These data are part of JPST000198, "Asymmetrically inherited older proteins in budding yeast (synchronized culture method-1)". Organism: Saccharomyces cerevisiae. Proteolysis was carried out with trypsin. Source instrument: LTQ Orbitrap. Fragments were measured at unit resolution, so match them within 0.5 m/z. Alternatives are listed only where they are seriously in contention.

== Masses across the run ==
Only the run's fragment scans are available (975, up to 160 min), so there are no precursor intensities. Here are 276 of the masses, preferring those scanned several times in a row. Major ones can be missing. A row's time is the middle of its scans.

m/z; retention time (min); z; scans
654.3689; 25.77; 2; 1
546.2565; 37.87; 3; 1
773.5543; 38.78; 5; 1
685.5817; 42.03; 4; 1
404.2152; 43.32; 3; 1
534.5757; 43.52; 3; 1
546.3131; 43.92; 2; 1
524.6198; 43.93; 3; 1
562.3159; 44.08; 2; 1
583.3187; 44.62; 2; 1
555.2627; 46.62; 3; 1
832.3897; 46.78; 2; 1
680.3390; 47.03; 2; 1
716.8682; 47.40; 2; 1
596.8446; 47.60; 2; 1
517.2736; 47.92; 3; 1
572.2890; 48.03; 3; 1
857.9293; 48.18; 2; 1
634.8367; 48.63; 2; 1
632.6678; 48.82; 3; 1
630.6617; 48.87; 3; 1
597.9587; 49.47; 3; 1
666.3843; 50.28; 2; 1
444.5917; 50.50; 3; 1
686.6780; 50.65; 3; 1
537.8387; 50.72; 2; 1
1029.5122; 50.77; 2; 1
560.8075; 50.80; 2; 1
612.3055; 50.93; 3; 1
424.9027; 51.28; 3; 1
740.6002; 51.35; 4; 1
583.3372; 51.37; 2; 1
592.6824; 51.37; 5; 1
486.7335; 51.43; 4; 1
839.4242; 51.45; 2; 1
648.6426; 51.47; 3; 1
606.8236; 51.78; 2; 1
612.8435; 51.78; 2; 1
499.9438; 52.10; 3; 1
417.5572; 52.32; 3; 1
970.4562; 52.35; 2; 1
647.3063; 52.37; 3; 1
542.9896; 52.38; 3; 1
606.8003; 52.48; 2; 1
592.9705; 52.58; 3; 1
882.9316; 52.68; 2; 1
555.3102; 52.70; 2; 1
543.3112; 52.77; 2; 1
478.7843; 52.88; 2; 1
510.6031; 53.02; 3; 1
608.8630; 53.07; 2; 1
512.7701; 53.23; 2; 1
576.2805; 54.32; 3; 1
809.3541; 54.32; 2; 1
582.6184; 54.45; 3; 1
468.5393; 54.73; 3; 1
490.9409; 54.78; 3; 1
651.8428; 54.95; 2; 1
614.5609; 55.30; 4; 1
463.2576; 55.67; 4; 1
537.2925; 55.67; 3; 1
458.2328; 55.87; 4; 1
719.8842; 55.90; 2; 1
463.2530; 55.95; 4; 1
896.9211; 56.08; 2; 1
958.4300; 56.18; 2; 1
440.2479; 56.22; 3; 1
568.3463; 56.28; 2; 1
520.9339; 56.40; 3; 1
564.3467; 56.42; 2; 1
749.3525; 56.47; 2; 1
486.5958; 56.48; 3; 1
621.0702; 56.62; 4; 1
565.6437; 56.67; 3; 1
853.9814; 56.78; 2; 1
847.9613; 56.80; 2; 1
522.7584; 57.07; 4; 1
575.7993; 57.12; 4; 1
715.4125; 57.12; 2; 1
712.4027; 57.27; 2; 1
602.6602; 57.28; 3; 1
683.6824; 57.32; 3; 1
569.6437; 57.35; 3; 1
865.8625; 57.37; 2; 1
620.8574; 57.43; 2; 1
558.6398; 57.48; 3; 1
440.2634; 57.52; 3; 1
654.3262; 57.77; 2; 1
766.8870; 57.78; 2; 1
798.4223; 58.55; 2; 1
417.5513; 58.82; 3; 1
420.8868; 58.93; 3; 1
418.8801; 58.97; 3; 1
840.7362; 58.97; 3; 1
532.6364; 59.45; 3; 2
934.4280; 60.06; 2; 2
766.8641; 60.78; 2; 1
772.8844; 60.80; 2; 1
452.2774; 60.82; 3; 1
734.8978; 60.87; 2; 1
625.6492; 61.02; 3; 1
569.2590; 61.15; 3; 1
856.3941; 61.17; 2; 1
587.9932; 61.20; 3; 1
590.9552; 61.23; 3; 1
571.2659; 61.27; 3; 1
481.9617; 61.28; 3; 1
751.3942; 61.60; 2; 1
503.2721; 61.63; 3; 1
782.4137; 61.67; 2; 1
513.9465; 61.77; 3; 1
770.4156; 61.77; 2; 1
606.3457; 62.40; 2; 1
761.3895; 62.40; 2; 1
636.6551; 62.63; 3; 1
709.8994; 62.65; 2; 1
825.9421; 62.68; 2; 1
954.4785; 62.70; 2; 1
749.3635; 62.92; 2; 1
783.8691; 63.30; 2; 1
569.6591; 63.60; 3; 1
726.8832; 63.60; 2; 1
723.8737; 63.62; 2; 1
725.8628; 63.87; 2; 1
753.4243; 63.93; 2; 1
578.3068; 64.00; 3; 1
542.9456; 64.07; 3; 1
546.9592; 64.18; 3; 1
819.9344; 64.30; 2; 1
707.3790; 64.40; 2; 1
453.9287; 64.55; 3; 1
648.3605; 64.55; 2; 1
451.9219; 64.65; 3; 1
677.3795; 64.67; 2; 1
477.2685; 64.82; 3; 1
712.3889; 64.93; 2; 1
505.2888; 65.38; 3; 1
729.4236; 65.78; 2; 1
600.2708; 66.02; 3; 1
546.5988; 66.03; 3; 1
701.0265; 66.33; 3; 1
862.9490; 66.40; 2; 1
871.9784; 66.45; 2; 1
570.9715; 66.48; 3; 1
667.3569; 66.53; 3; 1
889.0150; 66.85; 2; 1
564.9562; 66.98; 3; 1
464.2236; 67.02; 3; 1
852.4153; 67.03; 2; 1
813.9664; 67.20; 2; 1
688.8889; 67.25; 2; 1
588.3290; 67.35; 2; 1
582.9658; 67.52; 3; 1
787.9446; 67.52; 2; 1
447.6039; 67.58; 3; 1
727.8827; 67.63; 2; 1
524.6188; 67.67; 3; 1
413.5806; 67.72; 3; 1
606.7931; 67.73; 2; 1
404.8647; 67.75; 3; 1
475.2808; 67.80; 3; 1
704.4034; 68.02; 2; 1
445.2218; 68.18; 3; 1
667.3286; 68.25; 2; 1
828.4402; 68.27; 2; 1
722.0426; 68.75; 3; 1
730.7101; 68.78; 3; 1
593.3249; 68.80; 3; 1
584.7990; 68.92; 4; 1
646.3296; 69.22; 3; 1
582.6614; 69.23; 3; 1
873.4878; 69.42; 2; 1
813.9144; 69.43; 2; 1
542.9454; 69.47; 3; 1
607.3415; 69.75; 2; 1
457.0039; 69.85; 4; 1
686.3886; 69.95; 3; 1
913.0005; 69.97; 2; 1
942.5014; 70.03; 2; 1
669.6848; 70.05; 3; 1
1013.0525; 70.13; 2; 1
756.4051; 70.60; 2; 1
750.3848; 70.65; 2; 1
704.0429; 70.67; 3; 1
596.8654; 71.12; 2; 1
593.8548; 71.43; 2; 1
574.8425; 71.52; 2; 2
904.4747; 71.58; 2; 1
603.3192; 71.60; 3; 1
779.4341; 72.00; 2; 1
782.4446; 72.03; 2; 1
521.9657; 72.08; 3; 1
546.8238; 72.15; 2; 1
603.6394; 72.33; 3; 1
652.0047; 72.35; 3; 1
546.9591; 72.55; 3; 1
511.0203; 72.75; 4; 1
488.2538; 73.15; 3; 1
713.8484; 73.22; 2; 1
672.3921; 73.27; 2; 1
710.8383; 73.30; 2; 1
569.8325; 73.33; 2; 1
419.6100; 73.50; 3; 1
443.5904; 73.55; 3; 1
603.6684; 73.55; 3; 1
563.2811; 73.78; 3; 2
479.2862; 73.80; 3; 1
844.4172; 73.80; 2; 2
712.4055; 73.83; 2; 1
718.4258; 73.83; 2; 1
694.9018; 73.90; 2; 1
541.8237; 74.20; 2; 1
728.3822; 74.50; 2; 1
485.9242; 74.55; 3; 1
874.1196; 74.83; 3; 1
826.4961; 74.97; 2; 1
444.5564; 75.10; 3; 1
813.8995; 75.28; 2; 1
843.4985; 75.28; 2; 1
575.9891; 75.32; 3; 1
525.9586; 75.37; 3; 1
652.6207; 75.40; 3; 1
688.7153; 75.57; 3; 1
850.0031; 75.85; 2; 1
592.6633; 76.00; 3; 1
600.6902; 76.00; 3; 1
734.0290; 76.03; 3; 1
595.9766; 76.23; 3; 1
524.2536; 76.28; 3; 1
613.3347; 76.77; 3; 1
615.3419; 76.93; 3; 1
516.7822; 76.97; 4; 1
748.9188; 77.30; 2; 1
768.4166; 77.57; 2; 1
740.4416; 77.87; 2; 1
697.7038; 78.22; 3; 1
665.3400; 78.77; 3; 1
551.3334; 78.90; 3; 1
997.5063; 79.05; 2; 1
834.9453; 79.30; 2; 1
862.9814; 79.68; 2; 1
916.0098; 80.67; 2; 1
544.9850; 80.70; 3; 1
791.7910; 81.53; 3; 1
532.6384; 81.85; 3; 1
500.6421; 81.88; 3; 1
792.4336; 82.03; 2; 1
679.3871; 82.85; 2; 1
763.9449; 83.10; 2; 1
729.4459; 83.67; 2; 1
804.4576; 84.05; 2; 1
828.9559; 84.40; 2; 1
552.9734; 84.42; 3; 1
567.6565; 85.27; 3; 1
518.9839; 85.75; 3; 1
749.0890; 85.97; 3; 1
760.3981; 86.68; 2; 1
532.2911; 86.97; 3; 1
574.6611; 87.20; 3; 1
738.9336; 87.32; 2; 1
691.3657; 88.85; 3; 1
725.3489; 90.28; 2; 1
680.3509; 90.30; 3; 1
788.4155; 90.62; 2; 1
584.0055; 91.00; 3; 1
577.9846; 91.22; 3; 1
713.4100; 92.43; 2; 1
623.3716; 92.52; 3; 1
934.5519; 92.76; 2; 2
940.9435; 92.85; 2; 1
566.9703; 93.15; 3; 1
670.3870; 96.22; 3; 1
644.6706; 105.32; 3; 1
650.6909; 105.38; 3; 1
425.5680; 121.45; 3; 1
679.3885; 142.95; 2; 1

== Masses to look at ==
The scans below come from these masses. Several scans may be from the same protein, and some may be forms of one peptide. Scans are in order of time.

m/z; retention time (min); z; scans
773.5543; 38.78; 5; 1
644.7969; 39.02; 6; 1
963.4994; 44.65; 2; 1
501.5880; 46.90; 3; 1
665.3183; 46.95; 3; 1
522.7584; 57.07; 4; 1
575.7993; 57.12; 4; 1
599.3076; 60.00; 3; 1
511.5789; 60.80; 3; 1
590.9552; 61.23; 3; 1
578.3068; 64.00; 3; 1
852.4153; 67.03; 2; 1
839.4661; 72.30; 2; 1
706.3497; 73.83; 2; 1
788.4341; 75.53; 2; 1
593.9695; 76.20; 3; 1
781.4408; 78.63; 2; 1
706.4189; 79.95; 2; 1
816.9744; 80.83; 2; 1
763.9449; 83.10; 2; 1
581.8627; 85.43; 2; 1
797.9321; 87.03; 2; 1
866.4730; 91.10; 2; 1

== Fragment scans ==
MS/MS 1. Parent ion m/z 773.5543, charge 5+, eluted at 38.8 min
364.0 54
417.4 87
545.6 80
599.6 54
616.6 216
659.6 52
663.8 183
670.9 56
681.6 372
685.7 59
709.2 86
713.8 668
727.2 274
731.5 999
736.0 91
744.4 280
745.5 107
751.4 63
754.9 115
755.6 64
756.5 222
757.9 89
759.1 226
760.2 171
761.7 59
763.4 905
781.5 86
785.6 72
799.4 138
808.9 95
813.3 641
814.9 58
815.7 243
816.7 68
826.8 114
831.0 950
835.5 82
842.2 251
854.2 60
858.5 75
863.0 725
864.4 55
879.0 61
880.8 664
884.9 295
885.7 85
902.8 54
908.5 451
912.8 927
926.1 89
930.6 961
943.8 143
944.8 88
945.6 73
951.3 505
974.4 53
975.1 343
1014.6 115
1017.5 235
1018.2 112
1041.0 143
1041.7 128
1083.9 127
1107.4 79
Matches:
  NHQYSSPDHHHHYNQQQQQQQAQAQAQAQAQAK	very likely
From: Casein kinase I homolog 2 (YCK2, P23292)
Peak assignments:
713.8 b17+++
908.5 b22+++
884.9 b21+++
744.4 y7
842.2 b20+++ or y22+++
815.7 y8
616.6 y6
943.8 y9
799.4 b19+++ or y15++
1083.9 b27+++
1014.6 y10
745.5 y7 13C
944.8 y9 13C
417.4 y4
545.6 y5
816.7 y8 13C
670.9 b11++

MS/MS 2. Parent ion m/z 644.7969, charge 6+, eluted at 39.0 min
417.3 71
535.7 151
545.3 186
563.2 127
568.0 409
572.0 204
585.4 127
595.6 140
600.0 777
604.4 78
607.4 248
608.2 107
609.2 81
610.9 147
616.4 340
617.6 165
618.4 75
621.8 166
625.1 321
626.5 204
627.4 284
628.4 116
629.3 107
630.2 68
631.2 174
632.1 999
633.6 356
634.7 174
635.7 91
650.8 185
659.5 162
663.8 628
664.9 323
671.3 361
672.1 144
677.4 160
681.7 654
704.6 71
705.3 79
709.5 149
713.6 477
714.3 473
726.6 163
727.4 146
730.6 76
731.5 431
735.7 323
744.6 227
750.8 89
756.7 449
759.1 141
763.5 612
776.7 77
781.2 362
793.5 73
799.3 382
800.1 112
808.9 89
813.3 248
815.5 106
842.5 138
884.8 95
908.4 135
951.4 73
Same neutral mass as scan 1, at another charge and at about the same time. Shared peaks include that scan's y4, y5, y6, y7 and y8.
Matches:
  NHQYSSPDHHHHYNQQQQQQQAQAQAQAQAQAK	very likely
From: Casein kinase I homolog 2 (YCK2, P23292)
Peak assignments:
756.7 b18+++
616.4 y6
744.6 y7
572.0 y11++
545.3 y5
617.6 y6 13C
815.5 y8
417.3 y4

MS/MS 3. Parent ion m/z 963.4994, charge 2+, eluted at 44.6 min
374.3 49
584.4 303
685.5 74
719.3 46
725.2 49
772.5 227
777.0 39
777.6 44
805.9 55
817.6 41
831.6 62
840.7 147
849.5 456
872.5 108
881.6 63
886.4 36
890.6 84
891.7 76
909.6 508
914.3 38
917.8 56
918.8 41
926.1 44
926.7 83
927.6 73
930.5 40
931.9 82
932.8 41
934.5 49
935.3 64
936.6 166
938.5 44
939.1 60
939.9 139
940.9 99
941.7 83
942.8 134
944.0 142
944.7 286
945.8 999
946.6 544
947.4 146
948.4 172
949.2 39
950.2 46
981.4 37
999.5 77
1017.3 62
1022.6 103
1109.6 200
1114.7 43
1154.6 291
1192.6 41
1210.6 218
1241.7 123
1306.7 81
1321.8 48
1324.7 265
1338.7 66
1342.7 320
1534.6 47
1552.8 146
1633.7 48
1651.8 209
Matches:
  VESGSQQTSIHSTPIVQK	near certain
From: High-affinity glucose transporter HXT2 (HXT2, P23585)
Peak assignments:
909.6 y8
849.5 y16++
1342.7 b13
584.4 y5
1154.6 b11
1324.7 b13-H2O
772.5 y7
1210.6 y11
1651.8 b16
1109.6 y10
840.7 y16-H2O++
1552.8 b15
1241.7 b12
1022.6 y9
890.6 b17++
999.5 b10-H2O
685.5 y6
1338.7 y12
805.9 y15++
374.3 y3
1633.7 b16-H2O
1321.8 y12-NH3
777.6 y14++
1192.6 y11-H2O
886.4 b9-H2O

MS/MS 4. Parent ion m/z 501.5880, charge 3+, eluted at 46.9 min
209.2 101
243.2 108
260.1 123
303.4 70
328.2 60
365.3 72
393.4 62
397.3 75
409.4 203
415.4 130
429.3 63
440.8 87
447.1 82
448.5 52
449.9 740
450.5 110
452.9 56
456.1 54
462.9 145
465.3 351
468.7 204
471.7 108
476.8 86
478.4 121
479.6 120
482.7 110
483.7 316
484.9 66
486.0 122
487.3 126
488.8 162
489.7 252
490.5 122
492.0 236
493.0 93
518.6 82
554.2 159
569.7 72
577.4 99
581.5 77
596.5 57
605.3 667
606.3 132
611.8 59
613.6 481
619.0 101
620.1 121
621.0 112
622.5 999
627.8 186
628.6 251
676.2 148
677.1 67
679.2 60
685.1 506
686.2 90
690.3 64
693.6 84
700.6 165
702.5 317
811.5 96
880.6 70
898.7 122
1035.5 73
Matches:
  VC[Carbamidomethyl]HAHPTLSEAFK[Label:13C(6)]	near certain
From: Dihydrolipoyl dehydrogenase, mitochondrial (LPD1, P09624)
Peak assignments:
622.5 y11++
449.9 y8++
605.3 b5
613.6 y11-H2O++
702.5 y12++ or b6
700.6 y6
554.2 y10++
676.2 b12++
606.3 b5 13C
260.1 b2
898.7 y8
577.4 a5
518.6 y9++
397.3 b3
880.6 y8-H2O
303.4 b5++

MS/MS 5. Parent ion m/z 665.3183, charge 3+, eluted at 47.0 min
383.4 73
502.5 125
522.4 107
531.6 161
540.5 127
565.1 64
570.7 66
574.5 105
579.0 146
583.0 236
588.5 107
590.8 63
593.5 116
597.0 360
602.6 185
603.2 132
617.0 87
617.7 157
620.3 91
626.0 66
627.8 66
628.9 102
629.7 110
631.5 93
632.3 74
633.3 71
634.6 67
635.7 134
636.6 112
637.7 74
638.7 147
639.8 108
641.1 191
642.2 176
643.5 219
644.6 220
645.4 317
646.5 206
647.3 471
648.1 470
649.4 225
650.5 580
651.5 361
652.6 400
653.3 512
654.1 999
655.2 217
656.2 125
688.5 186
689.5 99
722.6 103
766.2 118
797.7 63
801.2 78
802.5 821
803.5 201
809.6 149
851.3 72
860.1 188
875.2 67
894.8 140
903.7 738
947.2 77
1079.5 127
Matches:
  TSSTSSHYNNINADLHAR[Label:13C(6)]	near certain
From: MAP kinase kinase PBS2 (PBS2, P08018)
Peak assignments:
654.1 y11++ or b12++
802.5 y7
903.7 y16++
597.0 b11++
860.1 y15++
688.5 y6 or b7
617.7 y5
809.6 y14++
540.5 b10++
1079.5 b10
502.5 y4
766.2 y13++
722.6 y12++
947.2 y17++

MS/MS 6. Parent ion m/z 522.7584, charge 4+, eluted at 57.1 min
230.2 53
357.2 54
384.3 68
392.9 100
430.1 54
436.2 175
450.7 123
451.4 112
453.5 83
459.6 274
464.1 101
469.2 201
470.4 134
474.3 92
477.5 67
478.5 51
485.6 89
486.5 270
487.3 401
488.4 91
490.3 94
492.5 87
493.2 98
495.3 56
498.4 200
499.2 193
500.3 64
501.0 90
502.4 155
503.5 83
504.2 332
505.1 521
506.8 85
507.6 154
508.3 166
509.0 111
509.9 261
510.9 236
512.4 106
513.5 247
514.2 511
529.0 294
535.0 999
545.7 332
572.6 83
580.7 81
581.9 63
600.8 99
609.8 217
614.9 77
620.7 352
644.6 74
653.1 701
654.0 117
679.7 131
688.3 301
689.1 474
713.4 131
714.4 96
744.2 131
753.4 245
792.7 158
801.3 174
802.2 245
Matches:
  TQGSLPEASQYYQHTLHK	near certain
From: Oxysterol-binding protein homolog 2 (OSH2, Q12451)
Peak assignments:
535.0 y13+++
653.1 y10++
487.3 b5
620.7 y16+++
688.3 y11++
469.2 b5-H2O
498.4 y4
436.2 b9++
801.3 y13++
713.4 b7
488.4 b5 13C
230.2 b2

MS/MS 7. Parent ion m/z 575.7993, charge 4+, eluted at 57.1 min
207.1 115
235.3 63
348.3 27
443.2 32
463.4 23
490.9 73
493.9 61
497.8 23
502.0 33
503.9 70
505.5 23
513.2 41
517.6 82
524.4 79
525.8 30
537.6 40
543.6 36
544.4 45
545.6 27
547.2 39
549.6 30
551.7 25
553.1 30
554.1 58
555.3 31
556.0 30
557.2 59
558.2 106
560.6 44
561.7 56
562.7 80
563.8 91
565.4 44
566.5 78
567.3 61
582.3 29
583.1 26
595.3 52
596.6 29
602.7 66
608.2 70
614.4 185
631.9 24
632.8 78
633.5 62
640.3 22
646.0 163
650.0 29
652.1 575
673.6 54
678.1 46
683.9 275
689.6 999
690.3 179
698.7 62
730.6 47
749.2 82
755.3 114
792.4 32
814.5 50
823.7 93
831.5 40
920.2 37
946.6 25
Matches:
  SFIIGHHPLNTHDTGPLSTQK	near certain
From: Nucleoporin NUP157 (NUP157, P40064)
Peak assignments:
689.6 y19+++
652.1 y18+++
614.4 y17+++
646.0 y18-H2O+++ or y18-NH3+++
207.1 a2
755.3 y14++
823.7 y15++
235.3 b2
831.5 y8
792.4 b7
348.3 b3
946.6 y9

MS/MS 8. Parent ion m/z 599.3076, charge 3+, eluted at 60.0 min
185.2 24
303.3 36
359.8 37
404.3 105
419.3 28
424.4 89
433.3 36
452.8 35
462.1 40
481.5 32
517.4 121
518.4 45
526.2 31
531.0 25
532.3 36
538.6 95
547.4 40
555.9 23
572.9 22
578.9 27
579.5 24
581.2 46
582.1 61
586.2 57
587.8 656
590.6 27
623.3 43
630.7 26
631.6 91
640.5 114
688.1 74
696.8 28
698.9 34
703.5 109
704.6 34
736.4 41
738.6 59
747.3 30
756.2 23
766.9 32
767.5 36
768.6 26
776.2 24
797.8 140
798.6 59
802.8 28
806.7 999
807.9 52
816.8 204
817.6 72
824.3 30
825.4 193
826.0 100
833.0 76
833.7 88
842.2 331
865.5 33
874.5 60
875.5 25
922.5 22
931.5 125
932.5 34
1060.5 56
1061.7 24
Matches:
  IATNHAQEGGNWLTGVK	near certain
From: Protein transport protein SEC31 (SEC31, P38968)
Peak assignments:
806.7 y15++
842.2 y16++
816.8 b16-H2O++ or b16-NH3++
825.4 b16++
797.8 y15-NH3++ or y15-H2O++
931.5 y9
517.4 y5
640.5 b12++
703.5 y6
404.3 y4
631.6 b12-H2O++
424.4 b8-H2O++
874.5 y8
1060.5 y10
518.4 y5 13C
736.4 b7
547.4 b11++
303.3 y3
433.3 b8++
932.5 y9 13C
698.9 y13++
704.6 y6 13C
865.5 b8
531.0 y10++
875.5 y8 13C
1061.7 y10 13C
185.2 b2
922.5 b9

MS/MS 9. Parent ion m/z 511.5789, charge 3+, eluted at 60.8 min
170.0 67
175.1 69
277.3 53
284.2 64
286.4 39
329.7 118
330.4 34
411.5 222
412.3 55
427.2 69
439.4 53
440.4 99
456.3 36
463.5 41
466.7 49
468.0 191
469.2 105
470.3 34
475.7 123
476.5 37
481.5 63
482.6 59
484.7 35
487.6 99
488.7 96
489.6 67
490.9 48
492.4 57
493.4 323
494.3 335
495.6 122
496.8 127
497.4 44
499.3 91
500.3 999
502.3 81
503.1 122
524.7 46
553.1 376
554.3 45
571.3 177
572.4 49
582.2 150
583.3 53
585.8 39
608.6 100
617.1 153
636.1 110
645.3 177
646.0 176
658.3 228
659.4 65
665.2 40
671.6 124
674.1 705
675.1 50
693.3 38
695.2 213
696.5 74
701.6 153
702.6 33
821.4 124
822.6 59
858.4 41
Matches:
  WGGQGLLYSGSHDR	near certain
From: Ribosome assembly protein 4 (RSA4, P25382)
Peak assignments:
674.1 y13++
553.1 y10++
658.3 y6
411.5 y7++
468.0 y8++
571.3 y5
645.3 y12++
617.1 y11++
821.4 y7
329.7 y6++
175.1 y1
427.2 y3
659.4 y6 13C
822.6 y7 13C
572.4 y5 13C

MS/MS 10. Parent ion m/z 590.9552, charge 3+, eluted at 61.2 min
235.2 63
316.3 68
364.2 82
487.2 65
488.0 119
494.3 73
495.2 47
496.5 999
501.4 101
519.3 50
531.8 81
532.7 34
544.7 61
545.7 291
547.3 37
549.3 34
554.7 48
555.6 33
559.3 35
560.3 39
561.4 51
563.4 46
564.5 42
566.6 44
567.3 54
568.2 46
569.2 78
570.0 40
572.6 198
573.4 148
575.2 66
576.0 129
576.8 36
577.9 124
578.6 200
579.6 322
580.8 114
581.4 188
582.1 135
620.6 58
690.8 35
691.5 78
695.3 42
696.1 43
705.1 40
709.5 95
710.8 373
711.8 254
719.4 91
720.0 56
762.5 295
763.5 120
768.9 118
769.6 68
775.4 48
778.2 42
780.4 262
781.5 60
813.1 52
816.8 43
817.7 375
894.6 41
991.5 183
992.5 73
Matches:
  HPVFDIAPNC[Carbamidomethyl]LHC[Carbamidomethyl]GK[Label:13C(6)]	near certain
From: RQC trigger complex subunit RQT4 (RQT4, P36119)
Peak assignments:
496.5 y8++ or b9++
817.7 y14++
710.8 y12-NH3++ or y12-H2O++
762.5 b7-H2O or y6-H2O
545.7 y14+++
780.4 y6 or b7
991.5 y8 or b9
768.9 y13++
709.5 b6
719.4 y12++
531.8 y9++
691.5 b6-H2O
316.3 b3-H2O
235.2 b2

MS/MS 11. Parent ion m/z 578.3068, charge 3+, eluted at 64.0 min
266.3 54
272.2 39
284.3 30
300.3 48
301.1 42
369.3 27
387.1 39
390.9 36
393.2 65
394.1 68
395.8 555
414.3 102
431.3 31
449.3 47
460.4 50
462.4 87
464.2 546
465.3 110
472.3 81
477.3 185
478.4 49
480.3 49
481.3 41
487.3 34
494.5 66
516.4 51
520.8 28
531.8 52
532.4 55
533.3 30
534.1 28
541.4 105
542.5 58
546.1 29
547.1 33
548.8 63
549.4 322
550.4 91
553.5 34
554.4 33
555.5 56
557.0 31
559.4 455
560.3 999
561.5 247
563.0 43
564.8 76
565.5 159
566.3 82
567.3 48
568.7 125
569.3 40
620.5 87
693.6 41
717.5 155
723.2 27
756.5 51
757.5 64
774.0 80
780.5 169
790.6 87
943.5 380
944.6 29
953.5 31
Matches:
  DAISNHAAYPQASLIR[Label:13C(6)]	near certain
From: DNA polymerase alpha subunit B (POL12, P38121)
Peak assignments:
395.8 y7++
943.5 b9
780.5 b8
565.5 y5
717.5 y13++
620.5 b12++
790.6 y7
472.3 b9++
774.0 y14++
494.5 y4
300.3 b3
693.6 y6
390.9 b8++
944.6 b9 13C
520.8 b10++
369.3 b4-H2O

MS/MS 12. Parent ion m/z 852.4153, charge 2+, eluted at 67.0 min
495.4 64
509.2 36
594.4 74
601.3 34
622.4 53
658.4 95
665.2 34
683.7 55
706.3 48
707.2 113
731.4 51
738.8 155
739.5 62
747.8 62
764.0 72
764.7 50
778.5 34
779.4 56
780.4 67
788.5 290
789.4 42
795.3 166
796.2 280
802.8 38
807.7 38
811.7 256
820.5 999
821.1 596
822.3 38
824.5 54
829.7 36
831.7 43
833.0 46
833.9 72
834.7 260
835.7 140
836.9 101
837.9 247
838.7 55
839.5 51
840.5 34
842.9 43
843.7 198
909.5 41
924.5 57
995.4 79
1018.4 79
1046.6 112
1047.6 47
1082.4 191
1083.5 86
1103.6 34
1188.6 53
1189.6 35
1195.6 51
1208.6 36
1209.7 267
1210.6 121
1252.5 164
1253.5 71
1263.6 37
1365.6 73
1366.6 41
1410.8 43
Matches:
  LPQLGLSAEHGC[Carbamidomethyl]FM[Oxidation]K	near certain
From: Trehalose-phosphatase (TPS2, P31688)
Peak assignments:
796.2 y14++
843.7 parent-H2O++
1082.4 y9
795.3 y6
1252.5 y11
1046.6 b10
658.4 y5
1083.5 y9 13C
995.4 y8
594.4 a6
1365.6 y12
1253.5 y11 13C
780.4 b8
924.5 y7
622.4 b6
1195.6 y10
1047.6 b10 13C
1410.8 b13
1366.6 y12 13C
909.5 b9
1263.6 b12
509.2 b5
601.3 y4
1103.6 b11

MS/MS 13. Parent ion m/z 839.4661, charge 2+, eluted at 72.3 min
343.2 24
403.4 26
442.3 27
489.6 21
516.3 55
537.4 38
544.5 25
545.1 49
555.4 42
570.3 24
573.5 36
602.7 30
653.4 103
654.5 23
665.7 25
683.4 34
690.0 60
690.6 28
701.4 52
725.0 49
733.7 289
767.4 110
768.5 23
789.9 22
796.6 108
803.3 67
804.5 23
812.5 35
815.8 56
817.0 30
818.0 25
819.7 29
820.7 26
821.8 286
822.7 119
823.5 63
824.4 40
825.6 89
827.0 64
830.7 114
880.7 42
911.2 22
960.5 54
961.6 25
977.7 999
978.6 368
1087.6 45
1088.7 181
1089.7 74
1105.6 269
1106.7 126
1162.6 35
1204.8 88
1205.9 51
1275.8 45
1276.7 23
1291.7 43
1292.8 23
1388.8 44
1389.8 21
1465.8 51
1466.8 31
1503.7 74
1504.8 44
Matches:
  VISSSVQPLNHLIDR	near certain
From: Tricalbin-2 (TCB2, P48231)
Peak assignments:
977.7 y8
978.6 y8 13C
733.7 y13++
1105.6 y9
1088.7 y9-NH3
1106.7 y9 13C
830.7 parent-H2O++
767.4 y6
653.4 y5
1204.8 y10
1089.7 y9-NH3 13C
690.0 y12++
516.3 y4
960.5 y8-NH3
701.4 b7
1465.8 y13
1205.9 y10 13C
1087.6 y9-H2O
1275.8 b12
1388.8 b13
1291.7 y11
555.4 b6-H2O
573.5 b6
1162.6 b11
683.4 b7-H2O
1466.8 y13 13C
403.4 y3
961.6 y8-NH3 13C
1292.8 y11 13C
768.5 y6 13C
654.5 y5 13C
1276.7 b12 13C
789.9 y14++
1389.8 b13 13C

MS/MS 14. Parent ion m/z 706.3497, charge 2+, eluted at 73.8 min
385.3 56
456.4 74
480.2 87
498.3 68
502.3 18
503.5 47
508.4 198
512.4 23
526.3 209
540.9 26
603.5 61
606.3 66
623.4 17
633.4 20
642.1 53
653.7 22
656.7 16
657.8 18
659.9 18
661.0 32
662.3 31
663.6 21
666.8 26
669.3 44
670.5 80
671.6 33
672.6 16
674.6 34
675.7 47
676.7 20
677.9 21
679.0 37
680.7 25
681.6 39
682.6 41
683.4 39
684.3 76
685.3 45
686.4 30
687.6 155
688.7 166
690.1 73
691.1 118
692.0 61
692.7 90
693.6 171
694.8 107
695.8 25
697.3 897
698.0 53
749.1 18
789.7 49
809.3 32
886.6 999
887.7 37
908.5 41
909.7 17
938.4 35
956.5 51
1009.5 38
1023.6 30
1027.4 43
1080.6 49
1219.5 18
Matches:
  EAMGHPWFAPIR	near certain
From: Casein kinase II subunit alpha (CKA1, P15790)
Peak assignments:
886.6 y7
697.3 parent-H2O++
526.3 b5
508.4 b5-H2O
456.4 y4
498.3 a5
603.5 y5
385.3 y3
956.5 b8
789.7 y6
1080.6 y9
1009.5 b9-H2O
887.7 y7 13C
1023.6 y8
540.9 y9++
512.4 y8++
623.4 b6

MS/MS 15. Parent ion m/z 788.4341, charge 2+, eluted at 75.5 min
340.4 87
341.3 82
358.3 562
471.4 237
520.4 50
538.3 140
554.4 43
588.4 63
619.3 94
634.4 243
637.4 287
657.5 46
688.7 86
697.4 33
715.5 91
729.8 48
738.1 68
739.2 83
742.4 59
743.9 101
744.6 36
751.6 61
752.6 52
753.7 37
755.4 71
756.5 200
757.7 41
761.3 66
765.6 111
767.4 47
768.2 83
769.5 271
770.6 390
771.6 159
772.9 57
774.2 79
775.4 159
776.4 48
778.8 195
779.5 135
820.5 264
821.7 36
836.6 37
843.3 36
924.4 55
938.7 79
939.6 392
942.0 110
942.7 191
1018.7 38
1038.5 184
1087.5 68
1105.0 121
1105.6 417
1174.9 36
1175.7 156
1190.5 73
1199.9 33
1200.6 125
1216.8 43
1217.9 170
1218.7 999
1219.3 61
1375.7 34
Matches:
  VTAEHVLWYIPNK[Label:13C(6)]	toss-up
From: CDP-diacylglycerol--inositol 3-phosphatidyltransferase (PIS1, P06197), if the peptide is right
Peak assignments:
939.6 y7
637.4 b6
1038.5 y8
1175.7 y9
538.3 b5
779.5 parent-H2O++
619.3 b6-H2O
688.7 y11++
739.2 y12++
588.4 y9++
520.4 b5-H2O
1375.7 y11

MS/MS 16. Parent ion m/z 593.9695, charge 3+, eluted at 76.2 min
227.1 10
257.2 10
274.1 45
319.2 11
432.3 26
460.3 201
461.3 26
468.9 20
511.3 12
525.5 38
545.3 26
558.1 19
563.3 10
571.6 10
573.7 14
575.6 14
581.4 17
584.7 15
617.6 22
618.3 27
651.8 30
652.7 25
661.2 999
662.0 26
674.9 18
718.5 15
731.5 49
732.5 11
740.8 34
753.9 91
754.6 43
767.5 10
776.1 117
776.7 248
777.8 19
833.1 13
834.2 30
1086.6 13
Matches:
  LC[Carbamidomethyl]ADPHNQIWIISGR	near certain
From: Trehalose-phosphatase (TPS2, P31688)
Peak assignments:
661.2 y11++
460.3 b4
753.9 y13++
731.5 y6
274.1 b2
525.5 b9++
834.2 y14++
651.8 y11-H2O++
618.3 b10++
545.3 y5
461.3 b4 13C
432.3 y4
732.5 y6 13C

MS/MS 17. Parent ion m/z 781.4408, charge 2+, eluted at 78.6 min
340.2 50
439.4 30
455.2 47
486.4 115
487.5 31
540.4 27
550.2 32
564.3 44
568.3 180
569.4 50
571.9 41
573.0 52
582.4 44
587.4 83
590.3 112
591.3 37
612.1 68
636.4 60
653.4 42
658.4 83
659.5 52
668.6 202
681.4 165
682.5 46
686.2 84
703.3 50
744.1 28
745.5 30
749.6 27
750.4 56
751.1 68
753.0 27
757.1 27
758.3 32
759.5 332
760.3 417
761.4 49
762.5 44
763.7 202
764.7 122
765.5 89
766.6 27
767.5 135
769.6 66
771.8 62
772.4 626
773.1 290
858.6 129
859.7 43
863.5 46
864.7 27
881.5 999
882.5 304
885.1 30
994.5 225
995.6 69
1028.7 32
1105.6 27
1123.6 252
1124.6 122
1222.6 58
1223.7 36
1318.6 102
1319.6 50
Matches:
  LILVEIPMNTGHPK	near certain
From: Uncharacterized protein YGR117C (YGR117C, P53270)
Peak assignments:
881.5 y8
772.4 parent-H2O++
760.3 b7-H2O
882.5 y8 13C
1123.6 y10
994.5 y9
668.6 y12++
568.3 b5
681.4 b6
1318.6 b12
1222.6 y11
750.4 a7
569.4 b5 13C
340.2 b3
1319.6 b12 13C
761.4 b7-H2O 13C
682.5 b6 13C
1223.7 y11 13C
550.2 b5-H2O
439.4 b4
540.4 a5
1105.6 y10-H2O

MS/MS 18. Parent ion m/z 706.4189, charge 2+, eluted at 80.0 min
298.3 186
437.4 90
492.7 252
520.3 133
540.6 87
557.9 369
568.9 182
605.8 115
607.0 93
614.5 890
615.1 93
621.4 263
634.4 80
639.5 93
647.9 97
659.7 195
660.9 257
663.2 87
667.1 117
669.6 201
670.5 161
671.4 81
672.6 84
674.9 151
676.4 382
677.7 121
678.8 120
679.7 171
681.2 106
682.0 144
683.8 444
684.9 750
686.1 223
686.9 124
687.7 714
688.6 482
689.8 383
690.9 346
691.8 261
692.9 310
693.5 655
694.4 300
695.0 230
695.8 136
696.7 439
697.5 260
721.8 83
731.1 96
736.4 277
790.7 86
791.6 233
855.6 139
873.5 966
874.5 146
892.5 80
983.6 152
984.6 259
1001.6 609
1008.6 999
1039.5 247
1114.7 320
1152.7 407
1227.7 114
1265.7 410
Matches:
  AILLQHDTFLLK	near certain
From: Cell division cycle protein CDT1 (TAH11, P47112)
Peak assignments:
873.5 y7
614.5 y10++
1001.6 y8
1265.7 b11
1152.7 b10
676.4 b6
557.9 y9++
1114.7 y9
736.4 y6
621.4 y5
1039.5 b9
791.6 b7
298.3 b3
983.6 y8-H2O
520.3 y4
1227.7 y10
437.4 y7++
892.5 b8

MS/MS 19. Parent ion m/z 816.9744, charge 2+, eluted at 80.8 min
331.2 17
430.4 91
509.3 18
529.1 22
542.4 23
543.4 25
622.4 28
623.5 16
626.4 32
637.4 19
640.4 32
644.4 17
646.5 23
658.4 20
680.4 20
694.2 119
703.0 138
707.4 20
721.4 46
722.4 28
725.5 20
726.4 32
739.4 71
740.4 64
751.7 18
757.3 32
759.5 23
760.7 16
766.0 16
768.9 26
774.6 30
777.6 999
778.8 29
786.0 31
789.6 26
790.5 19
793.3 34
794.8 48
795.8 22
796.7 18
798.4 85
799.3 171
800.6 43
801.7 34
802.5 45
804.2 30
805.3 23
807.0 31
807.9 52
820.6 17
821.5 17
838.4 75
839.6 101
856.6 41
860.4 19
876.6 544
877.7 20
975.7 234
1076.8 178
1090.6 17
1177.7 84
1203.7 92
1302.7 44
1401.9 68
Matches:
  IDLNTTVVPHIVVGR	near certain
From: Phosphoacetylglucosamine mutase (PCM1, P38628)
Peak assignments:
777.6 y7
876.6 y8
975.7 y9
1076.8 y10
703.0 y13++
694.2 y13-H2O++
839.6 b8-NH3
1203.7 b11
430.4 y4
1177.7 y11
739.4 b7-H2O
1401.9 b13
1302.7 b12
856.6 b8
640.4 b6-H2O
778.8 y7 13C
543.4 y5
646.5 y12++
680.4 y6
658.4 b6
877.7 y8 13C
1090.6 b10

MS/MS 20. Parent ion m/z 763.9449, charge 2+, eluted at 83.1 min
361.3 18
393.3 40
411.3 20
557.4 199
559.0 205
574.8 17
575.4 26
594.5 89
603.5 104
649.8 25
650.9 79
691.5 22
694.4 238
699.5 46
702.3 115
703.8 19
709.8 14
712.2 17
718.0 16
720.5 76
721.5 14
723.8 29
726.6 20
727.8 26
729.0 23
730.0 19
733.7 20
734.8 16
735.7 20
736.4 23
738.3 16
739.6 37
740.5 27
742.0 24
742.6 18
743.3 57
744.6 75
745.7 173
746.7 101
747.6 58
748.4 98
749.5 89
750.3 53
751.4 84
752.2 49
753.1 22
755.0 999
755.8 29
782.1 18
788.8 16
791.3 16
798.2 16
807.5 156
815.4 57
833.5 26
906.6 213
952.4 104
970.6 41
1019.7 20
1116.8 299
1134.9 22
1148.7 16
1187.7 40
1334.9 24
Matches:
  EPIAPIVIHPVWR	near certain
From: Suppressor of yeast profilin deletion (SYP1, P25623)
Peak assignments:
755.0 parent-H2O++
1116.8 y9
694.4 y5
906.6 y7
559.0 y9++
557.4 y4
807.5 y6
603.5 b6-H2O
594.5 y10++
720.5 b7
699.5 y12++
970.6 b9
393.3 b4-H2O
1187.7 y10
833.5 b8
1334.9 b12-H2O
411.3 b4
361.3 y2
721.5 b7 13C

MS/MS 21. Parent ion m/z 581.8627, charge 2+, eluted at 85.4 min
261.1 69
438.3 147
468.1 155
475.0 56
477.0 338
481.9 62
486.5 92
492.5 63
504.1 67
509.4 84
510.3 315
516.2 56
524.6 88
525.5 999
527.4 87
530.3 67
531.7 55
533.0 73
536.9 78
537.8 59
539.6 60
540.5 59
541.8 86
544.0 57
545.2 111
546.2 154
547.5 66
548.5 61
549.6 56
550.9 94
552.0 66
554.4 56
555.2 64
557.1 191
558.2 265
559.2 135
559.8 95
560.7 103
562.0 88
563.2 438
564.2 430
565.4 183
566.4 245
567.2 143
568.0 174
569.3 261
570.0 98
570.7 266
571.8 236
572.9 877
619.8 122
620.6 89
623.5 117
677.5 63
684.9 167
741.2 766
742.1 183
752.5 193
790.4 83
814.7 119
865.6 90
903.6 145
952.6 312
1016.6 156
Matches:
  LPSLEHLLLK	near certain
From: Ubiquinone biosynthesis protein COQ9, mitochondrial (COQ9, Q05779)
Peak assignments:
525.5 y9++
572.9 parent-H2O++
477.0 y8++
952.6 y8
752.5 y6
1016.6 b9
903.6 b8
623.5 y5
486.5 y4
865.6 y7
790.4 b7
677.5 b6

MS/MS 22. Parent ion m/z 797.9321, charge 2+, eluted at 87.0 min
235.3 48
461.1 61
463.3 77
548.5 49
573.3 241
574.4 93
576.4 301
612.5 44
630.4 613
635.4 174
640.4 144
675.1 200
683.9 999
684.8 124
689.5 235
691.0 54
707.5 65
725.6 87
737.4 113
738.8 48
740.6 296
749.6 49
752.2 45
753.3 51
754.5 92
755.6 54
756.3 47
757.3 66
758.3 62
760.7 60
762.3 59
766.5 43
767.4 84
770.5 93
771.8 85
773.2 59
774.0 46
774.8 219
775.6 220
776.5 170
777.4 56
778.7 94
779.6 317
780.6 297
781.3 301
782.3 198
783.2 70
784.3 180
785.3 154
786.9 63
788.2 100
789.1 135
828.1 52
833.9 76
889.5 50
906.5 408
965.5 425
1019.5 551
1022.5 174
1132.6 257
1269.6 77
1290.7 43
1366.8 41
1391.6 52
Matches:
  DLPHLLLYGPNGTGK	near certain
From: Replication factor C subunit 5 (RFC5, P38251)
Peak assignments:
683.9 y13++
630.4 y7
1019.5 y10
965.5 b8
906.5 y9
576.4 b5
740.6 y14++
1132.6 y11
573.3 y6
689.5 b6
675.1 y13-H2O++
784.3 b7-H2O
635.4 y12++
1022.5 b9
789.1 parent-H2O++
574.4 y6 13C
463.3 b4
1269.6 y12
1391.6 b13
889.5 y9-NH3
548.5 a5
612.5 y7-H2O
1290.7 b12
1366.8 y13

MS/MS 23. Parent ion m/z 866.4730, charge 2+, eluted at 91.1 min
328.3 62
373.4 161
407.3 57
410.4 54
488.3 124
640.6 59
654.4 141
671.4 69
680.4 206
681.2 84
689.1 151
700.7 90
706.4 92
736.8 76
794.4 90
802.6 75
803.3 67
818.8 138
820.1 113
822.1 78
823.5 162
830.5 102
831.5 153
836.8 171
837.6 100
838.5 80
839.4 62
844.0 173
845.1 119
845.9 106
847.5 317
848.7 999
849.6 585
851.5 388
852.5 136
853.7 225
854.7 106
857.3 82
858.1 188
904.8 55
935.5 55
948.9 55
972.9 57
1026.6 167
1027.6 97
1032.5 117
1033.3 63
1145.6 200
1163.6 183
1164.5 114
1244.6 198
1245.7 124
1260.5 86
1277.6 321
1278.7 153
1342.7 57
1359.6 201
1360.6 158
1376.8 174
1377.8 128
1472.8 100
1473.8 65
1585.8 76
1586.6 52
Matches:
  AGNIVNHYYLVDLLK	near certain
From: UDP-N-acetylglucosamine pyrophosphorylase (QRI1, P43123)
Peak assignments:
851.5 b8-H2O
1277.6 y10
1359.6 b12
1145.6 b10
1244.6 b11
1163.6 y9
1376.8 y11
1026.6 y8
373.4 y3
1360.6 b12 13C
1278.7 y10 13C
689.1 y11++
852.5 b8-H2O 13C
1377.8 y11 13C
488.3 y4
1245.7 b11 13C
1032.5 b9
1164.5 y9 13C
1472.8 b13 or y12-NH3
1027.6 y8 13C
706.4 b7
1260.5 y10-NH3
857.3 parent-H2O++
822.1 y14-H2O++
1585.8 b14
802.6 y13++
1033.3 b9 13C
1342.7 b12-NH3
1586.6 b14 13C

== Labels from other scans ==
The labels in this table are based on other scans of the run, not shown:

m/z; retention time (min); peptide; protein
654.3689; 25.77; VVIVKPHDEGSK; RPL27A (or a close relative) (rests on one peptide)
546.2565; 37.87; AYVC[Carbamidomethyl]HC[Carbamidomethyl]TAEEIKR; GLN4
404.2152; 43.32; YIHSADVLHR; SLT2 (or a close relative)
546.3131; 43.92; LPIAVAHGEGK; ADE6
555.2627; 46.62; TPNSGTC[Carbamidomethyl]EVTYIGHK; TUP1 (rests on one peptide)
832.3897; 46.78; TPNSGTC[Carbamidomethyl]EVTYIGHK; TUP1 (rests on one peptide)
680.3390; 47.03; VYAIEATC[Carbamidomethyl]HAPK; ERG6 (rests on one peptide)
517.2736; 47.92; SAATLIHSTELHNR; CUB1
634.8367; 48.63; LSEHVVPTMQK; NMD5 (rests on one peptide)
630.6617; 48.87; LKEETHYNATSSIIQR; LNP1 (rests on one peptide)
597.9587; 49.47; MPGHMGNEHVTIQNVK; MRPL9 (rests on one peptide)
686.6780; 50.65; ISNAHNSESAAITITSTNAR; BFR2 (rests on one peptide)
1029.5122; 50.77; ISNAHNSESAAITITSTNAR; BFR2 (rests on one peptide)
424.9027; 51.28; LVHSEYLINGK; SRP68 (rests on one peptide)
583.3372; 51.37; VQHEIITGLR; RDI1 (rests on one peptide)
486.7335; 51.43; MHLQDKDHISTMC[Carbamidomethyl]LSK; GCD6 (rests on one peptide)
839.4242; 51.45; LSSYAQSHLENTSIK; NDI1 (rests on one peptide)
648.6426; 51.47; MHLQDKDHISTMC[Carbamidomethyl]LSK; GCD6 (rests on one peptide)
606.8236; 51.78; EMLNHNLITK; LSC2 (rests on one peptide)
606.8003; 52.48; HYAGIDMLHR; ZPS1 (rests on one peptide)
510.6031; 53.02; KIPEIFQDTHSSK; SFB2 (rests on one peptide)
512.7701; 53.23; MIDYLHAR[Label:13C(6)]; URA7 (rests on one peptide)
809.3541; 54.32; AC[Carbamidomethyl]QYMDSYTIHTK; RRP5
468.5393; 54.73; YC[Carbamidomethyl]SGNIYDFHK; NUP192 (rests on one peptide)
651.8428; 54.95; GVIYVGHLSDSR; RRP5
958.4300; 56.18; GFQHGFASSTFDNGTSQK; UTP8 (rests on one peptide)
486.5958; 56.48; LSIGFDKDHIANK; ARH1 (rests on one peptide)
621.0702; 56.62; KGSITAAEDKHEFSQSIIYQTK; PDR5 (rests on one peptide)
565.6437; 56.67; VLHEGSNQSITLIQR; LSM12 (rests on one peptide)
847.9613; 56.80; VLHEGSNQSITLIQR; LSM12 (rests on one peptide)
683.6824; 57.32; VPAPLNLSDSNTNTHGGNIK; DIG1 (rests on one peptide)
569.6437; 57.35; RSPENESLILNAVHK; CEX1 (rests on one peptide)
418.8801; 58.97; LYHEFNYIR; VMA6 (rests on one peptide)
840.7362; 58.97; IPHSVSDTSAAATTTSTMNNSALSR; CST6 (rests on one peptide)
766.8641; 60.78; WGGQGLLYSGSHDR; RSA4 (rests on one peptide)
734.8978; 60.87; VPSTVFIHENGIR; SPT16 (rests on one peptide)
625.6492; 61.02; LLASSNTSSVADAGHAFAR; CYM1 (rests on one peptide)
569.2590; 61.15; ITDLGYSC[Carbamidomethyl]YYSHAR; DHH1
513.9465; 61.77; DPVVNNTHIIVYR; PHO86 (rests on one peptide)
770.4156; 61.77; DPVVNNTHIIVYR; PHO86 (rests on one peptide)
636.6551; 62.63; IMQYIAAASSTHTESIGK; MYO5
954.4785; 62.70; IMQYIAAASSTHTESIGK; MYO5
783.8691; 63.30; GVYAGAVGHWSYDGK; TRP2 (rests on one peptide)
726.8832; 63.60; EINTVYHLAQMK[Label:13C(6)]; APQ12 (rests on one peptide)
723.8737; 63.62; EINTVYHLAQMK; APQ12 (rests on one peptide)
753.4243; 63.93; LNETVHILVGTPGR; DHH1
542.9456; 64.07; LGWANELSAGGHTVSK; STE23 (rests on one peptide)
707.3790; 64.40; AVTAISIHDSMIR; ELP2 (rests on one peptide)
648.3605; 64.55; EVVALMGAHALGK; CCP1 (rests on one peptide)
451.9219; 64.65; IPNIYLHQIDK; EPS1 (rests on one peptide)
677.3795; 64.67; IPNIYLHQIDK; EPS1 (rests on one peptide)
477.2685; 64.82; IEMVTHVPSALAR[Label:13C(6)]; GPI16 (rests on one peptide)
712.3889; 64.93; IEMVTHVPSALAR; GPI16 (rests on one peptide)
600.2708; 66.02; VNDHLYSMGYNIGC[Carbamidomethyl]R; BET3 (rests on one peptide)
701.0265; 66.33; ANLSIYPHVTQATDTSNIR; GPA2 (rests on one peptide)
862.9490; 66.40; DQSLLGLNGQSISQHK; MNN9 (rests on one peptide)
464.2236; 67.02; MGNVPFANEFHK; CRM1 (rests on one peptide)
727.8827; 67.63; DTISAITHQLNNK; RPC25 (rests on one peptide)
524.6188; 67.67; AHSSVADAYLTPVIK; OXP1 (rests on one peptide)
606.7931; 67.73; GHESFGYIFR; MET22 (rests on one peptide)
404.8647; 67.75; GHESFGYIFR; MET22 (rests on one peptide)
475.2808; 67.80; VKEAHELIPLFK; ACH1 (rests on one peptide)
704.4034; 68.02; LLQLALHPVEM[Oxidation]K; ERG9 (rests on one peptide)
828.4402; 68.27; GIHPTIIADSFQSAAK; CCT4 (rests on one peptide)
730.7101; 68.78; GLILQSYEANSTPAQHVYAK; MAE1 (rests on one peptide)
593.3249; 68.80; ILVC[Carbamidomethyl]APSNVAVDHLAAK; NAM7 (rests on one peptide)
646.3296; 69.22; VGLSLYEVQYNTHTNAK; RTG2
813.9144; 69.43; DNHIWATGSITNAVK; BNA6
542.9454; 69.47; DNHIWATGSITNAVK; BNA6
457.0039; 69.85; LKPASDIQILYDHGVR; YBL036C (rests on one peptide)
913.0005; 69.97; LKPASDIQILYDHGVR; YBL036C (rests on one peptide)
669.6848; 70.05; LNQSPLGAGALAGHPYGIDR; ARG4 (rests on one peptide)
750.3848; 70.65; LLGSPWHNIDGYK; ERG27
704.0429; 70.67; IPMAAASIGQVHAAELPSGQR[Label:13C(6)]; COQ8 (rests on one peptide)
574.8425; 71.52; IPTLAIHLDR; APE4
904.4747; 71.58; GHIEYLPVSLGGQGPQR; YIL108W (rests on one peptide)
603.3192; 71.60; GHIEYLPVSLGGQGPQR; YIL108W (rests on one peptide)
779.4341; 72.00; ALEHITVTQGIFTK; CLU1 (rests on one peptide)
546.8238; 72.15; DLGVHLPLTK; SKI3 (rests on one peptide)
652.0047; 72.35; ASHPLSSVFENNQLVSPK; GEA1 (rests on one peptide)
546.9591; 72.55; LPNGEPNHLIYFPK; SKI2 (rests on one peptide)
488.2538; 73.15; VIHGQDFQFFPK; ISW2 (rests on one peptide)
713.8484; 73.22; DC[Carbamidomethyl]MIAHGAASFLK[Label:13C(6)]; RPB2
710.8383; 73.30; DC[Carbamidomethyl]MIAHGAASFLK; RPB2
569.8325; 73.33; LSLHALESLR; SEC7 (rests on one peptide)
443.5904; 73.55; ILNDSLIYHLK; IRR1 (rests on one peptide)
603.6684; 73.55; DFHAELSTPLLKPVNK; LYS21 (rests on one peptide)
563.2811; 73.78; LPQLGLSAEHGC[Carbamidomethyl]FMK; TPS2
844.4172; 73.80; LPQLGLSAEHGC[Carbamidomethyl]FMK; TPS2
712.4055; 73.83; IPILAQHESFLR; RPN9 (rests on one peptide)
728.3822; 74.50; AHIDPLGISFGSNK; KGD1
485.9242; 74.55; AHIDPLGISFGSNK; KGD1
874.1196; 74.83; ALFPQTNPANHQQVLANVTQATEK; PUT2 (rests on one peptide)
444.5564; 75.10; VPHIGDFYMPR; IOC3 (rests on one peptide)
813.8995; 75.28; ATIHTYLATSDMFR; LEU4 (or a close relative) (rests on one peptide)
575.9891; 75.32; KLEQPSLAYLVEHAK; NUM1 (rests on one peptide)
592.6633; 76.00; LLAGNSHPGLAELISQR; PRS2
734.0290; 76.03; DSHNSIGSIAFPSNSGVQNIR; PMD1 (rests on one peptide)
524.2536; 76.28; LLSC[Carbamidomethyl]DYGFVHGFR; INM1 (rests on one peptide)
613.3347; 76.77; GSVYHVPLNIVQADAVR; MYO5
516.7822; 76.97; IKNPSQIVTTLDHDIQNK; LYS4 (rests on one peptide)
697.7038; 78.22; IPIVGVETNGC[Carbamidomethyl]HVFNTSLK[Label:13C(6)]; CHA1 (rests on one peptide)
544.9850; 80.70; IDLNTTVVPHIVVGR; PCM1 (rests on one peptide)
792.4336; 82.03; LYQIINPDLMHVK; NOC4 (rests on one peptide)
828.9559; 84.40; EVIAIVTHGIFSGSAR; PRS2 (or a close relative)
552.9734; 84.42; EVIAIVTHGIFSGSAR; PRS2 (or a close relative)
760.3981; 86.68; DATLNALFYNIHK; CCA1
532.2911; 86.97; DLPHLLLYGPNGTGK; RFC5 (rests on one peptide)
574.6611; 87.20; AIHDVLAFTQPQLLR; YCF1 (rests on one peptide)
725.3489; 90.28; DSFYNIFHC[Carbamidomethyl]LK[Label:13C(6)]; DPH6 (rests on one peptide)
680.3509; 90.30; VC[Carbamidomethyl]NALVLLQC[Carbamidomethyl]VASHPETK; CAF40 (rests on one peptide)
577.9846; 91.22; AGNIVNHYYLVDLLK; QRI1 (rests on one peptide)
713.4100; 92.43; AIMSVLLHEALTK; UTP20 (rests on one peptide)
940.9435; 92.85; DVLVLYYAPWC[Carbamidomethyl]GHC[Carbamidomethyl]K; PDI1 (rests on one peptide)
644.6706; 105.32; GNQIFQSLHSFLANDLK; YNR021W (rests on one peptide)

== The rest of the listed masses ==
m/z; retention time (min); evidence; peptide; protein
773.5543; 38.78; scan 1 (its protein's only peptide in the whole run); NHQYSSPDHHHHYNQQQQQQQAQAQAQAQAQAK; YCK2 (rests on one peptide)
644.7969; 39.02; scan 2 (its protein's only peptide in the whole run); NHQYSSPDHHHHYNQQQQQQQAQAQAQAQAQAK; YCK2 (rests on one peptide)
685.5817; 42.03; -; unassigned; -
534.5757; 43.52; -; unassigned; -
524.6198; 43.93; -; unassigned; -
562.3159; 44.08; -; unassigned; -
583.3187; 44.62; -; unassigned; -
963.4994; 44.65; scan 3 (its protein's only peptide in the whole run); VESGSQQTSIHSTPIVQK; HXT2 (rests on one peptide)
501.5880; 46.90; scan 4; VC[Carbamidomethyl]HAHPTLSEAFK[Label:13C(6)]; LPD1
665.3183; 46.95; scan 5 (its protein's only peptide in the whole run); TSSTSSHYNNINADLHAR[Label:13C(6)]; PBS2 (rests on one peptide)
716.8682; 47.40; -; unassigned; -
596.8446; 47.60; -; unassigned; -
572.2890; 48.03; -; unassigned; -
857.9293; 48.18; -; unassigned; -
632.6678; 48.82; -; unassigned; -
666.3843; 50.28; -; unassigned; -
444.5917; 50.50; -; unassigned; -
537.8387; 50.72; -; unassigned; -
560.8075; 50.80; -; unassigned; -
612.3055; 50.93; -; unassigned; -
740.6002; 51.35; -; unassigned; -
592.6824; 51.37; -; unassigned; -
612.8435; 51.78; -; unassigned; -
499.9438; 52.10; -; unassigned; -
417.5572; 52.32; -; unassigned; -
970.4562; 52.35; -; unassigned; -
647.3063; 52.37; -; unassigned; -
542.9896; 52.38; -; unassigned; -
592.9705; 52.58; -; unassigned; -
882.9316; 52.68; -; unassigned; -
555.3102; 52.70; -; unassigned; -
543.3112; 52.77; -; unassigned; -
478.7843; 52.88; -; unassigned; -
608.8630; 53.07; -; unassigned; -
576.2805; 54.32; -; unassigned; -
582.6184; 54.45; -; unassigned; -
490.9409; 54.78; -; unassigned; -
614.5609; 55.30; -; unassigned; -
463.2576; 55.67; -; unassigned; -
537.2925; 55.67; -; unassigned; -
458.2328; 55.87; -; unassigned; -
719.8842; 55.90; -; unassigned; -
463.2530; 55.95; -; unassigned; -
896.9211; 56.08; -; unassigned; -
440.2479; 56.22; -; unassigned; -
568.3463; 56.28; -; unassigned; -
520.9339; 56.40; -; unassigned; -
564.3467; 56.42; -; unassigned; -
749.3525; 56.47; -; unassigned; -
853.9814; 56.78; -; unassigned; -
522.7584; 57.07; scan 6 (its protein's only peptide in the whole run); TQGSLPEASQYYQHTLHK; OSH2 (rests on one peptide)
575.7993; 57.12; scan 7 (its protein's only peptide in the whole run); SFIIGHHPLNTHDTGPLSTQK; NUP157 (rests on one peptide)
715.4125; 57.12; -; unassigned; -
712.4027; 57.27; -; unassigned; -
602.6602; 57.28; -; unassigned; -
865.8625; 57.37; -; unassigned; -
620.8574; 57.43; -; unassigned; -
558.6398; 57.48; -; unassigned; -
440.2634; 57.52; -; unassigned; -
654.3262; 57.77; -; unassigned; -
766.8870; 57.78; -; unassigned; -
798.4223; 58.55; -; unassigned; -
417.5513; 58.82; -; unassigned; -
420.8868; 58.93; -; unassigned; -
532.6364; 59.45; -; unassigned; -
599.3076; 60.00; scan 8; IATNHAQEGGNWLTGVK; SEC31
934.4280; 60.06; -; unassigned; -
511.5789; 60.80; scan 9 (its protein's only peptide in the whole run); WGGQGLLYSGSHDR; RSA4 (rests on one peptide)
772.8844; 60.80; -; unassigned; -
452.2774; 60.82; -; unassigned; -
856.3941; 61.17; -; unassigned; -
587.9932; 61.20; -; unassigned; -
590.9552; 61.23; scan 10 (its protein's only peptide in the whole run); HPVFDIAPNC[Carbamidomethyl]LHC[Carbamidomethyl]GK[Label:13C(6)]; RQT4 (rests on one peptide)
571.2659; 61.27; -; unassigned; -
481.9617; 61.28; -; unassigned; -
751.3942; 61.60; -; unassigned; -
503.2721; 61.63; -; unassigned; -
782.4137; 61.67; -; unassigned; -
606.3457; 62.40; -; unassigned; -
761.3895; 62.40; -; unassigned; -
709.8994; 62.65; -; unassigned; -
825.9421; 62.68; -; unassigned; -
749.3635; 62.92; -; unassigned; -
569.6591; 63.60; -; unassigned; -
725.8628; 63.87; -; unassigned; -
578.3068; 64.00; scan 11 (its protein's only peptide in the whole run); DAISNHAAYPQASLIR[Label:13C(6)]; POL12 (rests on one peptide)
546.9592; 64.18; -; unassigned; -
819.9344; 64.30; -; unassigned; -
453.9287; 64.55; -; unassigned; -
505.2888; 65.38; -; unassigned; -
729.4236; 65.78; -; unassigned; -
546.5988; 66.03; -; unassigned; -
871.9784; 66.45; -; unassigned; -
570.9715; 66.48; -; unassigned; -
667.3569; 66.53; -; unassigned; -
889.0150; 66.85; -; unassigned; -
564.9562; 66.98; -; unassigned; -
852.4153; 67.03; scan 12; LPQLGLSAEHGC[Carbamidomethyl]FM[Oxidation]K; TPS2
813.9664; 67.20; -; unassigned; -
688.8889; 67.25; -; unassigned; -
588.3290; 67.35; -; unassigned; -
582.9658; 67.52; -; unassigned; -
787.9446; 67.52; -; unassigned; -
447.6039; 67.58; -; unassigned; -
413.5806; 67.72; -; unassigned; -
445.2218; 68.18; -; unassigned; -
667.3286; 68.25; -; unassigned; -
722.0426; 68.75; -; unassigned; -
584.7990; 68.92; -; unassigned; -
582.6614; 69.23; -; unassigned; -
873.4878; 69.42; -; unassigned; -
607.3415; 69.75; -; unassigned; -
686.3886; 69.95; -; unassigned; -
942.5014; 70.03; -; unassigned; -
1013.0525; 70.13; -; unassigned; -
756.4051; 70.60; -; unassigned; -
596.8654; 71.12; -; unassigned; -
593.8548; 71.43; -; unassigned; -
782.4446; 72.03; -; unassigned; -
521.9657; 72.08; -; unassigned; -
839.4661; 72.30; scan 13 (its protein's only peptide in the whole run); VISSSVQPLNHLIDR; TCB2 (rests on one peptide)
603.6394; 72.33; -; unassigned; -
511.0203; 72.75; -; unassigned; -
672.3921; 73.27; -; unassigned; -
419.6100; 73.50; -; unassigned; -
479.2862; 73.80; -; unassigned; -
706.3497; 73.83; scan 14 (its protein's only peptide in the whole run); EAMGHPWFAPIR; CKA1 (rests on one peptide)
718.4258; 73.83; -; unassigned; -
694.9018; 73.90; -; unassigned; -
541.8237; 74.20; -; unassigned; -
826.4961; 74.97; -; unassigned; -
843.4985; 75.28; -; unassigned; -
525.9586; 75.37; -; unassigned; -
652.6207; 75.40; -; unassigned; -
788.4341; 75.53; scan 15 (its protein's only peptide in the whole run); VTAEHVLWYIPNK[Label:13C(6)] (only a guess); PIS1, if the peptide is right (rests on one peptide)
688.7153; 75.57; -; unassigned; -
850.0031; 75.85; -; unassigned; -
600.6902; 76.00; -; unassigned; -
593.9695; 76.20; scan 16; LC[Carbamidomethyl]ADPHNQIWIISGR; TPS2
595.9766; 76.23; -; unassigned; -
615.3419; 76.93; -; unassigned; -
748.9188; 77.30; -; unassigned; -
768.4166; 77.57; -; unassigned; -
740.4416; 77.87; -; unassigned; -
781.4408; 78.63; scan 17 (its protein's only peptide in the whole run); LILVEIPMNTGHPK; YGR117C (rests on one peptide)
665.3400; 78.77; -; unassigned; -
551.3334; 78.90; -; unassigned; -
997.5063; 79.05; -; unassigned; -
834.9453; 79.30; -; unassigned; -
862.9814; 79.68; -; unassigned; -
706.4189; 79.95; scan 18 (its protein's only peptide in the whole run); AILLQHDTFLLK; TAH11 (rests on one peptide)
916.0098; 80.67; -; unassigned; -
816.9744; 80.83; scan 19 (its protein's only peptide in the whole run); IDLNTTVVPHIVVGR; PCM1 (rests on one peptide)
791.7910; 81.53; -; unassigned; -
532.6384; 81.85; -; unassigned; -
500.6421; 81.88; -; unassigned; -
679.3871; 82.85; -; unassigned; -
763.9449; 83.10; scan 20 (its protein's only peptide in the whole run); EPIAPIVIHPVWR; SYP1 (rests on one peptide)
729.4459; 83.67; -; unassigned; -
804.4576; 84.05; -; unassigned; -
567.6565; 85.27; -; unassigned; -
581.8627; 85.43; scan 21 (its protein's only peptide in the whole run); LPSLEHLLLK; COQ9 (rests on one peptide)
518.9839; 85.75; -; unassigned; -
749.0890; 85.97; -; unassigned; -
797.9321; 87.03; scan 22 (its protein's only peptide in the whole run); DLPHLLLYGPNGTGK; RFC5 (rests on one peptide)
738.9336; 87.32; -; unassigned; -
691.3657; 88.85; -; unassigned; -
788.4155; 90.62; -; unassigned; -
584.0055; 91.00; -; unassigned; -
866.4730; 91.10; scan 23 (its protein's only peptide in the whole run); AGNIVNHYYLVDLLK; QRI1 (rests on one peptide)
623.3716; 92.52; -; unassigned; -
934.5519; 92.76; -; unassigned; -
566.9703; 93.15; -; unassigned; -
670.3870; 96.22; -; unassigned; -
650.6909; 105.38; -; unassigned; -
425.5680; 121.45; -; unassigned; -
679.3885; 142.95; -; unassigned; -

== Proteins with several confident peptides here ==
- Scans 12 and 16: 2 peptides of Trehalose-phosphatase (TPS2, P31688). These scans cover residues 605-619 and 632-646 of its 896 residues.